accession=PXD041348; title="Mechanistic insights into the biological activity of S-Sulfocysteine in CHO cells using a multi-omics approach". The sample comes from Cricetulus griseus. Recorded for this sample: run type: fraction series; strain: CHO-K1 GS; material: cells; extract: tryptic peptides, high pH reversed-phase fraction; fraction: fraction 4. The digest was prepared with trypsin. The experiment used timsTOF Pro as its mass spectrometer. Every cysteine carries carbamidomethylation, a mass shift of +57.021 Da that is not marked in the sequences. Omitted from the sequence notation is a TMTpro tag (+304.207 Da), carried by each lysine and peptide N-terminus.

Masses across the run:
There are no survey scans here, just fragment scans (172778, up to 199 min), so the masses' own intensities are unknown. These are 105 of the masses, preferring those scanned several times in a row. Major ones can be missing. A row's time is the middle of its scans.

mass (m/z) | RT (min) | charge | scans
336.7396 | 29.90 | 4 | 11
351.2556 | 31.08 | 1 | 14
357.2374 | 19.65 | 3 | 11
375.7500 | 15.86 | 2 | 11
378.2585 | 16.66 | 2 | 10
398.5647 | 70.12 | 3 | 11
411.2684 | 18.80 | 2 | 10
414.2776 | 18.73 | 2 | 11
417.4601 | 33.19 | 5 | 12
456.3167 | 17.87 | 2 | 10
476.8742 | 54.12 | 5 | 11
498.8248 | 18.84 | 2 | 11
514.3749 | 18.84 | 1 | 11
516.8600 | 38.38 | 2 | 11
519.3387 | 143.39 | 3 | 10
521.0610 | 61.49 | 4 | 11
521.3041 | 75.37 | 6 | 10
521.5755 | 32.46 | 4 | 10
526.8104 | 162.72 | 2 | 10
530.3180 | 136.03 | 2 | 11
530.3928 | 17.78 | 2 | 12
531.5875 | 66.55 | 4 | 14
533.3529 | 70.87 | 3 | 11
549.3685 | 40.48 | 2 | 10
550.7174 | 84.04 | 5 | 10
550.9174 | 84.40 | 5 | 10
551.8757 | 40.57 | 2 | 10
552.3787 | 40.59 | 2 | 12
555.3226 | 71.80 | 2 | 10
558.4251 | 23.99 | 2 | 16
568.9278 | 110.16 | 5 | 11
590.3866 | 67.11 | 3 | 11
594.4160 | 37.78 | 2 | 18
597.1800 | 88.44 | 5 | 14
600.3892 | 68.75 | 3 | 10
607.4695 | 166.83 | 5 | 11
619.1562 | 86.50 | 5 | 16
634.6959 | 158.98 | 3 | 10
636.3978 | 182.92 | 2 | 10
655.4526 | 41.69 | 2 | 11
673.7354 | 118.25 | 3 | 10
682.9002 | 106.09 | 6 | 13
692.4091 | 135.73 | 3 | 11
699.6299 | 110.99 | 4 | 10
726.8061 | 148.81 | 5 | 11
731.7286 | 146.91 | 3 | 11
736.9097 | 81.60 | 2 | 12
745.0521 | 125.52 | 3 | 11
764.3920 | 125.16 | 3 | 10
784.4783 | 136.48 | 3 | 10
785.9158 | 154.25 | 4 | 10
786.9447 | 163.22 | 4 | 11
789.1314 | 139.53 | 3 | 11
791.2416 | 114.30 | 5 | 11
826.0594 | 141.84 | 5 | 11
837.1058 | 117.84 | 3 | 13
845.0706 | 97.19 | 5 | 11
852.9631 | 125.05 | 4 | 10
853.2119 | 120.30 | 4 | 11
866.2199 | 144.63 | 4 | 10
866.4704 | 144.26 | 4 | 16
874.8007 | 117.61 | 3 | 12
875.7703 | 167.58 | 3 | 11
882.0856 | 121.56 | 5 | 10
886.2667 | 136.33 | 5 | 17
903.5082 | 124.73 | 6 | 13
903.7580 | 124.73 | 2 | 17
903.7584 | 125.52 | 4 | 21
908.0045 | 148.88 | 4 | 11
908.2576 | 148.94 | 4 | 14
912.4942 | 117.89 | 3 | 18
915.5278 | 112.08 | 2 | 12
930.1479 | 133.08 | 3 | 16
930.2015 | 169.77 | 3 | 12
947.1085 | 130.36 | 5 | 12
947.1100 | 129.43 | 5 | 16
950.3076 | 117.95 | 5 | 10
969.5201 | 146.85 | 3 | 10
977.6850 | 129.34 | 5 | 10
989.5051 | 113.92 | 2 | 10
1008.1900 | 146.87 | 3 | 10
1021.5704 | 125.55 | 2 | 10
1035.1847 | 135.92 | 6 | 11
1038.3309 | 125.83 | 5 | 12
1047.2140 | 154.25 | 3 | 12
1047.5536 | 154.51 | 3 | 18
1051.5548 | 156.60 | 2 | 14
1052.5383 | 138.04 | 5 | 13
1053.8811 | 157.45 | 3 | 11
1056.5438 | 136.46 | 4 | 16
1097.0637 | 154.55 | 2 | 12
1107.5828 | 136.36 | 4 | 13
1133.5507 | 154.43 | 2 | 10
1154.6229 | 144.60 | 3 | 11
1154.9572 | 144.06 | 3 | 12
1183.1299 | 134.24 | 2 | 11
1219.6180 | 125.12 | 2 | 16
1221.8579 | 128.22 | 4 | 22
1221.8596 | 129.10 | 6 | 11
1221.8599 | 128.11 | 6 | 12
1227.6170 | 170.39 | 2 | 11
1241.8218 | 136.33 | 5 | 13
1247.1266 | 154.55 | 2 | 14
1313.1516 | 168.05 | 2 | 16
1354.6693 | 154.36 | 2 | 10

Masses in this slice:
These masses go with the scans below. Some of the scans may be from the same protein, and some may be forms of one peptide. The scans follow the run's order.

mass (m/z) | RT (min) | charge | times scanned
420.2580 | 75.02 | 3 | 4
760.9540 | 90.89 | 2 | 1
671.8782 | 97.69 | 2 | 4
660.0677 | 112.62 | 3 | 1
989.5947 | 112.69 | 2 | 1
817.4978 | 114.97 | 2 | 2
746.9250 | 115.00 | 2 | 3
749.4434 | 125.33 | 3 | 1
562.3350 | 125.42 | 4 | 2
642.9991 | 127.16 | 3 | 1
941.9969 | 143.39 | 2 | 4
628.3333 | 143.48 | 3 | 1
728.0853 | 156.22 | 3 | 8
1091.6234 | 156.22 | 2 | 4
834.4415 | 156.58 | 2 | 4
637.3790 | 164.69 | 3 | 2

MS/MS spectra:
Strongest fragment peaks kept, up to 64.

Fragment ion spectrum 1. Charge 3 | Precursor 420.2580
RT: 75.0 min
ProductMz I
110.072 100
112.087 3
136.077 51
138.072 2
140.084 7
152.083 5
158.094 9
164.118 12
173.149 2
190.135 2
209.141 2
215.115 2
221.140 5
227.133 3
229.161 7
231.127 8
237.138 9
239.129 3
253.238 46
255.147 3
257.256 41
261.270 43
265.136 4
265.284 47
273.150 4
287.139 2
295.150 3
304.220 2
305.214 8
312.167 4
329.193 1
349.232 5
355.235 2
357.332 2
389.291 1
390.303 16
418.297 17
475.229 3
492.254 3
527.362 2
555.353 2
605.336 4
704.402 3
Leading candidate: LHVLYGPR
Confidence in the match: 0.99
Runners-up: nothing close
Source protein: Intercellular adhesion molecule 1 (ICAM1, Q9ERF7)
Peaks accounted for:
| m/z | ion |
|---|---|
| 329.19 | y3 |
| 492.25 | y4 |
| 605.34 | y5 |
| 704.40 | y6 |
| 418.30 | b1 |
| 555.35 | b2 |
| 158.09 | y1-NH3 |
| 255.15 | y2-NH3 |
| 312.17 | y3-NH3 |
| 475.23 | y4-NH3 |
| 390.30 | a1 |
| 527.36 | a2 |
| 110.07 | imm. H |
| 112.09 | imm. R-NH3 |
| 136.08 | imm. Y |
| 305.21 | whole tag |

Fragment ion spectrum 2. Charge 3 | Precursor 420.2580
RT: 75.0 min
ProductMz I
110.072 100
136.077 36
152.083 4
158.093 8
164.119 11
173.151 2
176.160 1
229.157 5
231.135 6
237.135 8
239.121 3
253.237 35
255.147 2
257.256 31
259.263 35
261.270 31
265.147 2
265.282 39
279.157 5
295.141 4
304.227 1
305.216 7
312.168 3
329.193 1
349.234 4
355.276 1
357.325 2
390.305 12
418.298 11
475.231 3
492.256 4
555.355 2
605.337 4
The same precursor as scan 1 and at about the same time. Shared peaks include that scan's b1, b2, y3, y4 and y5.
Leading candidate: LHVLYGPR
Confidence in the match: 0.99
Runners-up: nothing close
Source protein: Intercellular adhesion molecule 1 (ICAM1, Q9ERF7)
Peaks accounted for:
| m/z | ion |
|---|---|
| 329.19 | y3 |
| 492.26 | y4 |
| 605.34 | y5 |
| 418.30 | b1 |
| 555.36 | b2 |
| 158.09 | y1-NH3 |
| 255.15 | y2-NH3 |
| 312.17 | y3-NH3 |
| 475.23 | y4-NH3 |
| 390.31 | a1 |
| 237.14 | internal HV |
| 110.07 | imm. H |
| 136.08 | imm. Y |
| 305.22 | whole tag |

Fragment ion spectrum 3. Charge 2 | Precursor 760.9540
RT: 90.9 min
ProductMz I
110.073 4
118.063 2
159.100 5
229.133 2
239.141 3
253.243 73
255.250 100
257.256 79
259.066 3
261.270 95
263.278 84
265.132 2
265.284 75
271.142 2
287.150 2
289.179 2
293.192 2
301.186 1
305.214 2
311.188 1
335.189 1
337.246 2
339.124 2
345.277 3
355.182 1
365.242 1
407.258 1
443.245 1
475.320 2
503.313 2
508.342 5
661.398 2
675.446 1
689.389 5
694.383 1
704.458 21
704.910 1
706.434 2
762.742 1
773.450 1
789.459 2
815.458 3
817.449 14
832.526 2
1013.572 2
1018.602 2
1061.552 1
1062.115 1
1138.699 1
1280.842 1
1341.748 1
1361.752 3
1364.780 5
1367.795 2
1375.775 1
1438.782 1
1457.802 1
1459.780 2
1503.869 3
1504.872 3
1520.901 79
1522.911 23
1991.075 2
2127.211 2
Leading candidate: PTWQPVGK
Confidence in the match: 0.55
Runners-up: another sequence or form 0.45
Source protein: Intercellular adhesion molecule 1 (ICAM1, Q9ERF7), if the peptide is right
Peaks accounted for:
| m/z | ion |
|---|---|
| 508.34 | y2 |
| 704.46 | y4 |
| 832.53 | y5 |
| 1018.60 | y6 |
| 503.31 | b2 |
| 689.39 | b3 |
| 817.45 | b4 |
| 1013.57 | b6 |
| 475.32 | a2 |
| 661.40 | a3 |
| 789.46 | a4 |
| 1520.90 | parent |
| 305.21 | whole tag |

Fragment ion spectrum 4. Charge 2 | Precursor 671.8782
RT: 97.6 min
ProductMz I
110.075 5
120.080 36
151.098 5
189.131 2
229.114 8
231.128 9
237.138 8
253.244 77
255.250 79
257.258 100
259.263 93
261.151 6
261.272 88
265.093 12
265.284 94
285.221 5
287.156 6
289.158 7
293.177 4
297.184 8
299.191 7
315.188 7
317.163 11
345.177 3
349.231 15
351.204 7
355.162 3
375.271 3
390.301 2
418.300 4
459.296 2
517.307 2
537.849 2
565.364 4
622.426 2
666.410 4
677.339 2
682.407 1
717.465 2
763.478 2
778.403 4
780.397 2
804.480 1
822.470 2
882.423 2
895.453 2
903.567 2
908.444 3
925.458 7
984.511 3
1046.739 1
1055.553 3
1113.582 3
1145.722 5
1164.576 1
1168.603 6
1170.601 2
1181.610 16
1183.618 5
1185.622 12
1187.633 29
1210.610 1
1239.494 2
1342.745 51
Leading candidate: IFTCSAALR
Confidence in the match: 0.90
Runners-up: nothing close
Source protein: Intercellular adhesion molecule 1 (ICAM1, Q9ERF7)
Peaks accounted for:
| m/z | ion |
|---|---|
| 517.31 | y5 |
| 677.34 | y6 |
| 778.40 | y7 |
| 925.46 | y8 |
| 418.30 | b1 |
| 565.36 | b2 |
| 666.41 | b3 |
| 984.51 | b6 |
| 1055.55 | b7 |
| 908.44 | y8-NH3 |
| 895.45 | b5-H2O |
| 390.30 | a1 |
| 1342.75 | parent |
| 120.08 | imm. F |

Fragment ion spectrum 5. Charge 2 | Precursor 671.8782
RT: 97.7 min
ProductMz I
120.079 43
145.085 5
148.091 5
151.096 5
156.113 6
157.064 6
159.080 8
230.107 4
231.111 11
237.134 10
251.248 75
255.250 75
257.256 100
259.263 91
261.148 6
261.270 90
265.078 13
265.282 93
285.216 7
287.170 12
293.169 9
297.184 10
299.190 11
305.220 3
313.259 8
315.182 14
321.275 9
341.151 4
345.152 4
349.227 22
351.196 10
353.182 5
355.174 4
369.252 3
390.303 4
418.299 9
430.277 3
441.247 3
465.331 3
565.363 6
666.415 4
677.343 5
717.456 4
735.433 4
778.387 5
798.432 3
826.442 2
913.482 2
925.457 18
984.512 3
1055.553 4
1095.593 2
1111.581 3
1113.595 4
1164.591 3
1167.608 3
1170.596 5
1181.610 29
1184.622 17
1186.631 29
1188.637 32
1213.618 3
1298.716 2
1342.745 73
The same precursor as scan 4 and at about the same time. Shared peaks include that scan's b1, b2, b3, b6, b7, y6, y7 and y8.
Leading candidate: IFTCSAALR
Confidence in the match: 0.90
Runners-up: nothing close
Source protein: Intercellular adhesion molecule 1 (ICAM1, Q9ERF7)
Peaks accounted for:
| m/z | ion |
|---|---|
| 430.28 | y4 |
| 677.34 | y6 |
| 778.39 | y7 |
| 925.46 | y8 |
| 418.30 | b1 |
| 565.36 | b2 |
| 666.42 | b3 |
| 826.44 | b4 |
| 913.48 | b5 |
| 984.51 | b6 |
| 1055.55 | b7 |
| 390.30 | a1 |
| 1342.75 | parent |
| 120.08 | imm. F |

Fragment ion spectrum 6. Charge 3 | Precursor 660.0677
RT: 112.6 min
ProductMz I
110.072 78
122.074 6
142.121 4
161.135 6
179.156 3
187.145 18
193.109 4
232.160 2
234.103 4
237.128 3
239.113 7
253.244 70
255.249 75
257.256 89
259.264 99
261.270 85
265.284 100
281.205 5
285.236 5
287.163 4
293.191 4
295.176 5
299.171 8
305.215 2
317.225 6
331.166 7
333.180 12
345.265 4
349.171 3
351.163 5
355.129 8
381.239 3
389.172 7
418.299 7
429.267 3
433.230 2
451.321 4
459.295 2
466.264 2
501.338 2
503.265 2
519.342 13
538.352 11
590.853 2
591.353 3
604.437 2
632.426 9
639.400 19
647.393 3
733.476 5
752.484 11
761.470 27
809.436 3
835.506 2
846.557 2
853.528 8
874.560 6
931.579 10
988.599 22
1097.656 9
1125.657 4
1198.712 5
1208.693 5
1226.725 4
Leading candidate: ITLELGGHTLTSK
Confidence in the match: 0.99
Runners-up: nothing close
Source protein: Intercellular adhesion molecule 1 (ICAM1, Q9ERF7)
Peaks accounted for:
| m/z | ion |
|---|---|
| 451.32 | y1 |
| 538.35 | y2 |
| 639.40 | y3 |
| 752.48 | y4 |
| 853.53 | y5 |
| 418.30 | b1 |
| 519.34 | b2 |
| 632.43 | b3 |
| 761.47 | b4 |
| 874.56 | b5 |
| 931.58 | b6 |
| 988.60 | b7 |
| 1125.66 | b8 |
| 501.34 | b2-H2O |
| 1208.69 | b9-H2O |
| 604.44 | a3 |
| 733.48 | a4 |
| 846.56 | a5 |
| 110.07 | imm. H |
| 305.22 | whole tag |

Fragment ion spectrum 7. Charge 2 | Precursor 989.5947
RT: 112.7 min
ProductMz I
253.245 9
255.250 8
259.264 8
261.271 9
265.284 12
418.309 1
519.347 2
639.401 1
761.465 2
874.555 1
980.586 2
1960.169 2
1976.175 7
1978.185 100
Same neutral mass as scan 6, in a different charge state and at about the same time. Recurring here: that scan's b2, b4, b5 and y3.
Leading candidate: ITLELGGHTLTSK
Confidence in the match: 0.90
Runners-up: nothing close
Source protein: Intercellular adhesion molecule 1 (ICAM1, Q9ERF7)
Peaks accounted for:
| m/z | ion |
|---|---|
| 639.40 | y3 |
| 519.35 | b2 |
| 761.47 | b4 |
| 874.56 | b5 |
| 980.59 | parent-H2O++ |
| 1978.19 | parent |

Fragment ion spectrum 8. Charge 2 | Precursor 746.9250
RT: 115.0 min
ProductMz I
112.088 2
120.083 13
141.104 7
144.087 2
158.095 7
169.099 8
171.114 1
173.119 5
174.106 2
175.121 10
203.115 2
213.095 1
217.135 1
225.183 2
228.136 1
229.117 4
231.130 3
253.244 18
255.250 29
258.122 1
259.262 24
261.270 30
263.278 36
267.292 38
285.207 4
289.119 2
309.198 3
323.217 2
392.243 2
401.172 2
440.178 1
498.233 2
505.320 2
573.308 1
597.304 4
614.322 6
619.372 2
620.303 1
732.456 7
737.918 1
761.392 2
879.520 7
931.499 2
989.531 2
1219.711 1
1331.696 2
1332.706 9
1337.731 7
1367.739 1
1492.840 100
Leading candidate: SLGGLFPAAEAR
Confidence in the match: 0.90
Runners-up: nothing close
Source protein: Intercellular adhesion molecule 1 (ICAM1, Q9ERF7)
Peaks accounted for:
| m/z | ion |
|---|---|
| 175.12 | y1 |
| 614.32 | y6 |
| 761.39 | y7 |
| 931.50 | y9 |
| 392.24 | b1 |
| 619.37 | b4 |
| 732.46 | b5 |
| 879.52 | b6 |
| 158.10 | y1-NH3 |
| 597.30 | y6-NH3 |
| 737.92 | parent-H2O++ |
| 1492.84 | parent |
| 112.09 | imm. R-NH3 |
| 120.08 | imm. F |

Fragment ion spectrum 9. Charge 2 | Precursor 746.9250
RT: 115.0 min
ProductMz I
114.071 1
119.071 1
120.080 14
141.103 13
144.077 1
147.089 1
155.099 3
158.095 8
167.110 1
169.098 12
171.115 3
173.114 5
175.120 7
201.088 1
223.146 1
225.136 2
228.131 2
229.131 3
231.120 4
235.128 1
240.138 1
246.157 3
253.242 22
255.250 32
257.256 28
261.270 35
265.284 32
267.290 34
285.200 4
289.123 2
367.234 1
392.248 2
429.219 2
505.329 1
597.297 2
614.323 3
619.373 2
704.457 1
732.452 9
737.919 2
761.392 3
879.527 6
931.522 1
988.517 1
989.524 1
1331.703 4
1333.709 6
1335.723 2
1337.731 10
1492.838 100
The same precursor as scan 8 and at about the same time. The peaks in common include that scan's b1, b4, b5, b6, y1, y6 and y7.
Leading candidate: SLGGLFPAAEAR
Confidence in the match: 0.95
Runners-up: nothing close
Source protein: Intercellular adhesion molecule 1 (ICAM1, Q9ERF7)
Peaks accounted for:
| m/z | ion |
|---|---|
| 175.12 | y1 |
| 246.16 | y2 |
| 614.32 | y6 |
| 761.39 | y7 |
| 988.52 | y10 |
| 392.25 | b1 |
| 505.33 | b2 |
| 619.37 | b4 |
| 732.45 | b5 |
| 879.53 | b6 |
| 158.10 | y1-NH3 |
| 229.13 | y2-NH3 |
| 597.30 | y6-NH3 |
| 704.46 | a5 |
| 737.92 | parent-H2O++ |
| 1492.84 | parent |
| 120.08 | imm. F |
| 989.52 | y10 isotope |

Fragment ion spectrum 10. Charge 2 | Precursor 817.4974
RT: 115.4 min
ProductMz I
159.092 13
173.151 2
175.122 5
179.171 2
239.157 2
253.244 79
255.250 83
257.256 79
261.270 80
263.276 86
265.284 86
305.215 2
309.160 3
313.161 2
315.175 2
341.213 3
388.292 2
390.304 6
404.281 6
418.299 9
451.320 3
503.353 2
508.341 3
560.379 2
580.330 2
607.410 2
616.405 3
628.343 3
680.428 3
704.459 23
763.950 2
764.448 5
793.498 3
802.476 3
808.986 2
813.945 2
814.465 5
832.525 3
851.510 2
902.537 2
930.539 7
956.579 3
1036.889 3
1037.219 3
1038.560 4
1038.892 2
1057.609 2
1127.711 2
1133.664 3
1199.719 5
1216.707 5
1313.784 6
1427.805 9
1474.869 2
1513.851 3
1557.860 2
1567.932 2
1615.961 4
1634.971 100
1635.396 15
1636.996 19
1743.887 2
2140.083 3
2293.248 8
Leading candidate: LPTWQPVGK
Confidence in the match: 0.90
Runners-up: nothing close
Source protein: Intercellular adhesion molecule 1 (ICAM1, Q9ERF7)
Peaks accounted for:
| m/z | ion |
|---|---|
| 451.32 | y1 |
| 508.34 | y2 |
| 607.41 | y3 |
| 704.46 | y4 |
| 832.53 | y5 |
| 1216.71 | y8 |
| 418.30 | b1 |
| 616.41 | b3 |
| 802.48 | b4 |
| 930.54 | b5 |
| 390.30 | a1 |
| 902.54 | a5 |
| 808.99 | parent-NH3++ |
| 159.09 | imm. W |
| 305.22 | whole tag |

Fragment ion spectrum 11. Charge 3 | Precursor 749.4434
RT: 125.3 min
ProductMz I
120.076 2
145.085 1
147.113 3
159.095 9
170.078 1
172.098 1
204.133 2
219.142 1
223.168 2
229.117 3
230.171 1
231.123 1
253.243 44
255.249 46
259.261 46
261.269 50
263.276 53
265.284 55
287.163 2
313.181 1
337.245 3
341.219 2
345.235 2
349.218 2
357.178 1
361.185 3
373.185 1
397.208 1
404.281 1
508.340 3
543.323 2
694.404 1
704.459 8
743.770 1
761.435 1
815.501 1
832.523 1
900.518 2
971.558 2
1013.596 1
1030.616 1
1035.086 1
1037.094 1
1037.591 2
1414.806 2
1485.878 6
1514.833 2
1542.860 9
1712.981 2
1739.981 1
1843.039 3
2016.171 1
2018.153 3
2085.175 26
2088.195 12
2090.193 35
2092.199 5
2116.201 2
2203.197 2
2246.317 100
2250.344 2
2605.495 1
Against scan 10, the neutral mass is about 612.33 Da heavier. Shared peaks include that scan's y2, y4 and y5. Moved by the same mass: that scan's b1 to 1030.62 (b6 here), b4 to 1414.81 (b9 here), b5 to 1542.86 (b10 here).
Leading candidate: VELDRLPTWQPVGK
Confidence in the match: 0.90
Runners-up: nothing close
Source protein: Intercellular adhesion molecule 1 (ICAM1, Q9ERF7)
Peaks accounted for:
| m/z | ion |
|---|---|
| 508.34 | y2 |
| 704.46 | y4 |
| 832.52 | y5 |
| 1485.88 | y10 |
| 1843.04 | y13 |
| 404.28 | b1 |
| 761.44 | b4 |
| 1030.62 | b6 |
| 1414.81 | b9 |
| 1542.86 | b10 |
| 815.50 | y5-NH3 |
| 900.52 | b5-NH3 |
| 1013.60 | b6-NH3 |
| 743.77 | parent-NH3+++ |
| 2246.32 | parent |

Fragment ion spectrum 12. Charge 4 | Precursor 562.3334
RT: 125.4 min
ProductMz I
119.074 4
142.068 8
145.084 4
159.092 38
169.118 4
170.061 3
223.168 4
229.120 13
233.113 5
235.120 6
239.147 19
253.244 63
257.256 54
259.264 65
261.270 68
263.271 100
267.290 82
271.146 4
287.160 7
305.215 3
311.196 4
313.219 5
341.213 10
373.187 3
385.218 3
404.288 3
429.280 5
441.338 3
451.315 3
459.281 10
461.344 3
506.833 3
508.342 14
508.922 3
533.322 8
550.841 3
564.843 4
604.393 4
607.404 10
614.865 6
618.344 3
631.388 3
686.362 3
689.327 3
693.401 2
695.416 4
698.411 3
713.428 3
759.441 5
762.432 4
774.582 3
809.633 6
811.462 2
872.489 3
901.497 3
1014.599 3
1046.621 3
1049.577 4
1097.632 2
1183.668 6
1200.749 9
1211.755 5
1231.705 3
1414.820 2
Same neutral mass as scan 11, at another charge and at about the same time. Recurring here: scan 11's b1, b9 and y2.
Leading candidate: VELDRLPTWQPVGK
Confidence in the match: 0.90
Runners-up: nothing close
Source protein: Intercellular adhesion molecule 1 (ICAM1, Q9ERF7)
Peaks accounted for:
| m/z | ion |
|---|---|
| 451.32 | y1 |
| 508.34 | y2 |
| 607.40 | y3 |
| 404.29 | b1 |
| 533.32 | b2 |
| 459.28 | b5++ |
| 614.87 | b8++ |
| 1414.82 | b9 |
| 811.46 | b11-H2O++ |
| 159.09 | imm. W |
| 305.22 | whole tag |

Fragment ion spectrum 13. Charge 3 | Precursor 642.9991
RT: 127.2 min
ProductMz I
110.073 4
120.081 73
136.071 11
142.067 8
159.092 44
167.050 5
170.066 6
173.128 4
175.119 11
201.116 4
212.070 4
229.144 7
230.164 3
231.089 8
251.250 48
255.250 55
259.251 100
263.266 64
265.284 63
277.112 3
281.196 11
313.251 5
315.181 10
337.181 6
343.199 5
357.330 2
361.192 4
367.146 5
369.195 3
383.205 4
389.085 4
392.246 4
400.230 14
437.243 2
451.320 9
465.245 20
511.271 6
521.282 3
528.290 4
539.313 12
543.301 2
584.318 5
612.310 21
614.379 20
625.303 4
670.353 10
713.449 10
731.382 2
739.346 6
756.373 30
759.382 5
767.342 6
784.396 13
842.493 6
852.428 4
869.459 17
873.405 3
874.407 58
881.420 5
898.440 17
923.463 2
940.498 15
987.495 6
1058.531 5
Leading candidate: CFFDIAINNQPAGR
Confidence in the match: 0.99
Runners-up: nothing close
Source protein: peptidylprolyl isomerase (Ppig, G3GU87)
Peaks accounted for:
| m/z | ion |
|---|---|
| 175.12 | y1 |
| 400.23 | y4 |
| 528.29 | y5 |
| 756.37 | y7 |
| 869.46 | y8 |
| 940.50 | y9 |
| 465.25 | b1 |
| 612.31 | b2 |
| 759.38 | b3 |
| 874.41 | b4 |
| 987.50 | b5 |
| 1058.53 | b6 |
| 383.21 | y4-NH3 |
| 625.30 | y6-NH3 |
| 739.35 | y7-NH3 |
| 852.43 | y8-NH3 |
| 923.46 | y9-NH3 |
| 584.32 | a2 |
| 731.38 | a3 |
| 120.08 | imm. F |

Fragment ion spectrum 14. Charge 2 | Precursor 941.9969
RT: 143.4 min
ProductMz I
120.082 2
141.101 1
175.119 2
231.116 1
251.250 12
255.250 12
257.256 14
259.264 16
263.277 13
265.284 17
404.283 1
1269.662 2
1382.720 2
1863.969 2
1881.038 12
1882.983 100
Leading candidate: VMCSLGGLFPAAEAR
Confidence in the match: 0.60
Runners-up: another sequence or form 0.40
Source protein: Intercellular adhesion molecule 1 (ICAM1, Q9ERF7), if the peptide is right
Peaks accounted for:
| m/z | ion |
|---|---|
| 175.12 | y1 |
| 404.28 | b1 |
| 1269.66 | b9 |
| 1882.98 | parent |
| 120.08 | imm. F |

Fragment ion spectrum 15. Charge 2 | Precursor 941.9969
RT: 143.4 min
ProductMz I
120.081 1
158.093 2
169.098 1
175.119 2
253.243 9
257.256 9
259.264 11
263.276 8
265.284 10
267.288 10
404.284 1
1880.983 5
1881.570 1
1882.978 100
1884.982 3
Leading candidate: VMCSLGGLFPAAEAR
Confidence in the match: 0.60
Runners-up: another sequence or form 0.40
Source protein: Intercellular adhesion molecule 1 (ICAM1, Q9ERF7), if the peptide is right
Peaks accounted for:
| m/z | ion |
|---|---|
| 175.12 | y1 |
| 404.28 | b1 |
| 158.09 | y1-NH3 |
| 1882.98 | parent |
| 120.08 | imm. F |

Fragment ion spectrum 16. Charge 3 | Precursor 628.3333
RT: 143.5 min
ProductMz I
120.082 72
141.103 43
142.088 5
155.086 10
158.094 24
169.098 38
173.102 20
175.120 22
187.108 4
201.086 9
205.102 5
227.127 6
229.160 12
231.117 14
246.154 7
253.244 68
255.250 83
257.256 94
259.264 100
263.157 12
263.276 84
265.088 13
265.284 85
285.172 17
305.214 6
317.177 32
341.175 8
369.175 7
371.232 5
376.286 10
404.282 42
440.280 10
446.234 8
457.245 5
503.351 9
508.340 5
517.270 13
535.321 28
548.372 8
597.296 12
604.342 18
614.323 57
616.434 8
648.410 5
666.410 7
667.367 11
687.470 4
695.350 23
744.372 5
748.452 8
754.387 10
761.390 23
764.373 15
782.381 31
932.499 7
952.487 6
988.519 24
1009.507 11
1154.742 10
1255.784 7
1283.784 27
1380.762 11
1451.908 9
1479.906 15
Compared with scan 8, this peptide measures about 390.14 Da heavier. Recurring here: that scan's y1, y6 and y7. Moved by the same mass: that scan's b1 to 782.38 (b4 here), b4 to 1009.51 (b7 here).
Leading candidate: VMCSLGGLFPAAEAR
Confidence in the match: 0.99
Runners-up: nothing close
Source protein: Intercellular adhesion molecule 1 (ICAM1, Q9ERF7)
Peaks accounted for:
| m/z | ion |
|---|---|
| 175.12 | y1 |
| 246.15 | y2 |
| 446.23 | y4 |
| 517.27 | y5 |
| 614.32 | y6 |
| 761.39 | y7 |
| 988.52 | y10 |
| 404.28 | b1 |
| 535.32 | b2 |
| 695.35 | b3 |
| 782.38 | b4 |
| 952.49 | b6 |
| 1009.51 | b7 |
| 158.09 | y1-NH3 |
| 597.30 | y6-NH3 |
| 457.25 | y9-H2O++ |
| 764.37 | b4-H2O |
| 376.29 | a1 |
| 754.39 | a4 |
| 369.18 | internal PAAE |
| 120.08 | imm. F |
| 305.21 | whole tag |

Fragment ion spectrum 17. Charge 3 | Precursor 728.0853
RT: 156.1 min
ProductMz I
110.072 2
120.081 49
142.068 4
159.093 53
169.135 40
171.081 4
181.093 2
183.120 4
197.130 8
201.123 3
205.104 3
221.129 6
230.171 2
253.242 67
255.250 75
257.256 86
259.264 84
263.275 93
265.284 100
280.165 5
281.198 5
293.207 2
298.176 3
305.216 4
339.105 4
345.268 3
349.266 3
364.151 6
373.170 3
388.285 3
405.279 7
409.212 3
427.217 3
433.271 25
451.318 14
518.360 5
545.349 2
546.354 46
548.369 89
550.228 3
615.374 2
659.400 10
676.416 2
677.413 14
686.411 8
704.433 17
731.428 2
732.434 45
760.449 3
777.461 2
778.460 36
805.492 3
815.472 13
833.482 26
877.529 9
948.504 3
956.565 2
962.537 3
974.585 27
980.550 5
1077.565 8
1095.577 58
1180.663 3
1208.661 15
Leading candidate: QLWTFDLPVTEPK
Confidence in the match: 0.99
Runners-up: nothing close
Source protein: Intercellular adhesion molecule 1 (ICAM1, Q9ERF7)
Peaks accounted for:
| m/z | ion |
|---|---|
| 451.32 | y1 |
| 548.37 | y2 |
| 677.41 | y3 |
| 778.46 | y4 |
| 877.53 | y5 |
| 974.59 | y6 |
| 433.27 | b1 |
| 546.35 | b2 |
| 732.43 | b3 |
| 833.48 | b4 |
| 980.55 | b5 |
| 1095.58 | b6 |
| 1208.66 | b7 |
| 659.40 | y3-H2O |
| 760.45 | y4-H2O |
| 956.57 | y6-H2O |
| 815.47 | b4-H2O |
| 962.54 | b5-H2O |
| 1077.57 | b6-H2O |
| 405.28 | a1 |
| 518.36 | a2 |
| 704.43 | a3 |
| 805.49 | a4 |
| 1180.66 | a7 |
| 201.12 | internal VT |
| 280.17 | internal PVT-H2O |
| 298.18 | internal PVT |
| 364.15 | internal TFD |
| 427.22 | internal PVTE |
| 550.23 | internal WTFD |
| 120.08 | imm. F |
| 159.09 | imm. W |
| 305.22 | whole tag |

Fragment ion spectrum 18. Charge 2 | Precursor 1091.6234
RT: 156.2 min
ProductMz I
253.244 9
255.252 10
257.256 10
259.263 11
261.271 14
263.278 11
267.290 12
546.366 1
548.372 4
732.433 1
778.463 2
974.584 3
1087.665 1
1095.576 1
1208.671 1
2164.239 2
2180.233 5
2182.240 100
Same neutral mass as scan 17, in a different charge state and at about the same time. The peaks in common include that scan's b3, b6, b7, y2, y4 and y6.
Leading candidate: QLWTFDLPVTEPK
Confidence in the match: 0.90
Runners-up: nothing close
Source protein: Intercellular adhesion molecule 1 (ICAM1, Q9ERF7)
Peaks accounted for:
| m/z | ion |
|---|---|
| 548.37 | y2 |
| 778.46 | y4 |
| 974.58 | y6 |
| 1087.67 | y7 |
| 732.43 | b3 |
| 1095.58 | b6 |
| 1208.67 | b7 |
| 2182.24 | parent |

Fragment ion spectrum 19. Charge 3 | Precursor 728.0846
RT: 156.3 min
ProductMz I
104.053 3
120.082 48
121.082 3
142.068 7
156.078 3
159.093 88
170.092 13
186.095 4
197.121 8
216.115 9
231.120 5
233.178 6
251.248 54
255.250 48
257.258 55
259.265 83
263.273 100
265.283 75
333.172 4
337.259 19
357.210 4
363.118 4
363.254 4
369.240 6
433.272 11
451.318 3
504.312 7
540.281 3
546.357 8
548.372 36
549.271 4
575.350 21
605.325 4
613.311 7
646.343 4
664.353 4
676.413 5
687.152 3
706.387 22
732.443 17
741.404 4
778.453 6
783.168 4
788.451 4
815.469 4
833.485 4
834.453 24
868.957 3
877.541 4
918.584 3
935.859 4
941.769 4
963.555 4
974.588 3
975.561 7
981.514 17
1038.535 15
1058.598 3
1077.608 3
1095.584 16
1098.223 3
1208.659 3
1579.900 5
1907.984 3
Same neutral mass as scan 18, at another charge and at about the same time. The peaks in common include that scan's b3, b6, b7, y2, y4 and y6.
Leading candidate: QLWTFDLPVTEPK
Confidence in the match: 0.99
Runners-up: nothing close
Source protein: Intercellular adhesion molecule 1 (ICAM1, Q9ERF7)
Peaks accounted for:
| m/z | ion |
|---|---|
| 451.32 | y1 |
| 548.37 | y2 |
| 778.45 | y4 |
| 877.54 | y5 |
| 974.59 | y6 |
| 433.27 | b1 |
| 546.36 | b2 |
| 732.44 | b3 |
| 833.49 | b4 |
| 1095.58 | b6 |
| 1208.66 | b7 |
| 815.47 | b4-H2O |
| 120.08 | imm. F |
| 159.09 | imm. W |

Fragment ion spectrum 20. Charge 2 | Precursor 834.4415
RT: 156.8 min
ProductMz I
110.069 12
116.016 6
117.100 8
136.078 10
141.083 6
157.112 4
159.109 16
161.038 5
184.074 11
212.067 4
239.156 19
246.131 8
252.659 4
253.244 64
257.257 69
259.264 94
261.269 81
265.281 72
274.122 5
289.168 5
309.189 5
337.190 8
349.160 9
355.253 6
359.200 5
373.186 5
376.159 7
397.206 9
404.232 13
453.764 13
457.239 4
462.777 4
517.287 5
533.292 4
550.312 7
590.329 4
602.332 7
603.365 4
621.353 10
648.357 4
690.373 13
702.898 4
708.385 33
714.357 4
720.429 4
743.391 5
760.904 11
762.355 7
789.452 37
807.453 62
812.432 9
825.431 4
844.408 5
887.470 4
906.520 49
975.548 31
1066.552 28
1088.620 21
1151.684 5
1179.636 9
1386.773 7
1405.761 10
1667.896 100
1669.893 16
Leading candidate: no peptide assigned

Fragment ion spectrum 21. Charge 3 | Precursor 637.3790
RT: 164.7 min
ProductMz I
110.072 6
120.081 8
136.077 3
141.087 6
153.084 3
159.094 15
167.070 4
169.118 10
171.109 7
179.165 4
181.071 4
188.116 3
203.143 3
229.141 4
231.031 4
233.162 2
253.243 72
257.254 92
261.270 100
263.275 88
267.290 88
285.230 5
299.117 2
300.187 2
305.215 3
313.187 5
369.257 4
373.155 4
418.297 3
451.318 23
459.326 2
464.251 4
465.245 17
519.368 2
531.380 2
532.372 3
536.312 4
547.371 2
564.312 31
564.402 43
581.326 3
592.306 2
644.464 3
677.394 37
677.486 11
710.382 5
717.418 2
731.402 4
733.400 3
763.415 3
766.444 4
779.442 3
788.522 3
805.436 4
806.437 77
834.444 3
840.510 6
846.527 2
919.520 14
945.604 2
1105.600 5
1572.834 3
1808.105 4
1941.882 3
Leading candidate: CVLELADQILK
Confidence in the match: 0.99
Runners-up: nothing close
Source protein: Intercellular adhesion molecule 1 (ICAM1, Q9ERF7)
Peaks accounted for:
| m/z | ion |
|---|---|
| 451.32 | y1 |
| 564.40 | y2 |
| 677.49 | y3 |
| 465.25 | b1 |
| 564.31 | b2 |
| 677.39 | b3 |
| 806.44 | b4 |
| 919.52 | b5 |
| 547.37 | y2-NH3 |
| 788.52 | y4-NH3 |
| 536.31 | a2 |
| 305.22 | whole tag |

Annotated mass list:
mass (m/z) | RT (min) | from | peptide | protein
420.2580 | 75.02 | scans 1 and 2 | LHVLYGPR | ICAM1
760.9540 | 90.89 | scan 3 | PTWQPVGK (uncertain) | ICAM1, if the peptide is right
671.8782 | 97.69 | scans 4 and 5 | IFTCSAALR | ICAM1
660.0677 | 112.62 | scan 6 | ITLELGGHTLTSK | ICAM1
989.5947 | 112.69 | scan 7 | ITLELGGHTLTSK | ICAM1
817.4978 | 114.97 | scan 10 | LPTWQPVGK | ICAM1
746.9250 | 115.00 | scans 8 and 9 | SLGGLFPAAEAR | ICAM1
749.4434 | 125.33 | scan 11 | VELDRLPTWQPVGK | ICAM1
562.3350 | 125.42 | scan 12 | VELDRLPTWQPVGK | ICAM1
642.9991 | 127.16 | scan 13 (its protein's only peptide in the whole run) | CFFDIAINNQPAGR | Ppig (rests on one peptide)
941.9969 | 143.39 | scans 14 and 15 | VMCSLGGLFPAAEAR (uncertain) | ICAM1, if the peptide is right
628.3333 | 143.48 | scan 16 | VMCSLGGLFPAAEAR | ICAM1
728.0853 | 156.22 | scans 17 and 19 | QLWTFDLPVTEPK | ICAM1
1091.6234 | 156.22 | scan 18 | QLWTFDLPVTEPK | ICAM1
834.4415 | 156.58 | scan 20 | no label | -
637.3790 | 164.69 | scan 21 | CVLELADQILK | ICAM1

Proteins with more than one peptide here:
- Scans 1, 2, 4, 5, 6, 7, 8, 9, 10, 11, 12, 16, 17, 18, 19 and 21: 9 peptides of Intercellular adhesion molecule 1 (ICAM1, Q9ERF7). These scans cover residues 115-128, 210-222, 237-264, 290-300, 364-372 and 386-393 of its 527 residues. Scans 3, 14 and 15 may belong here too.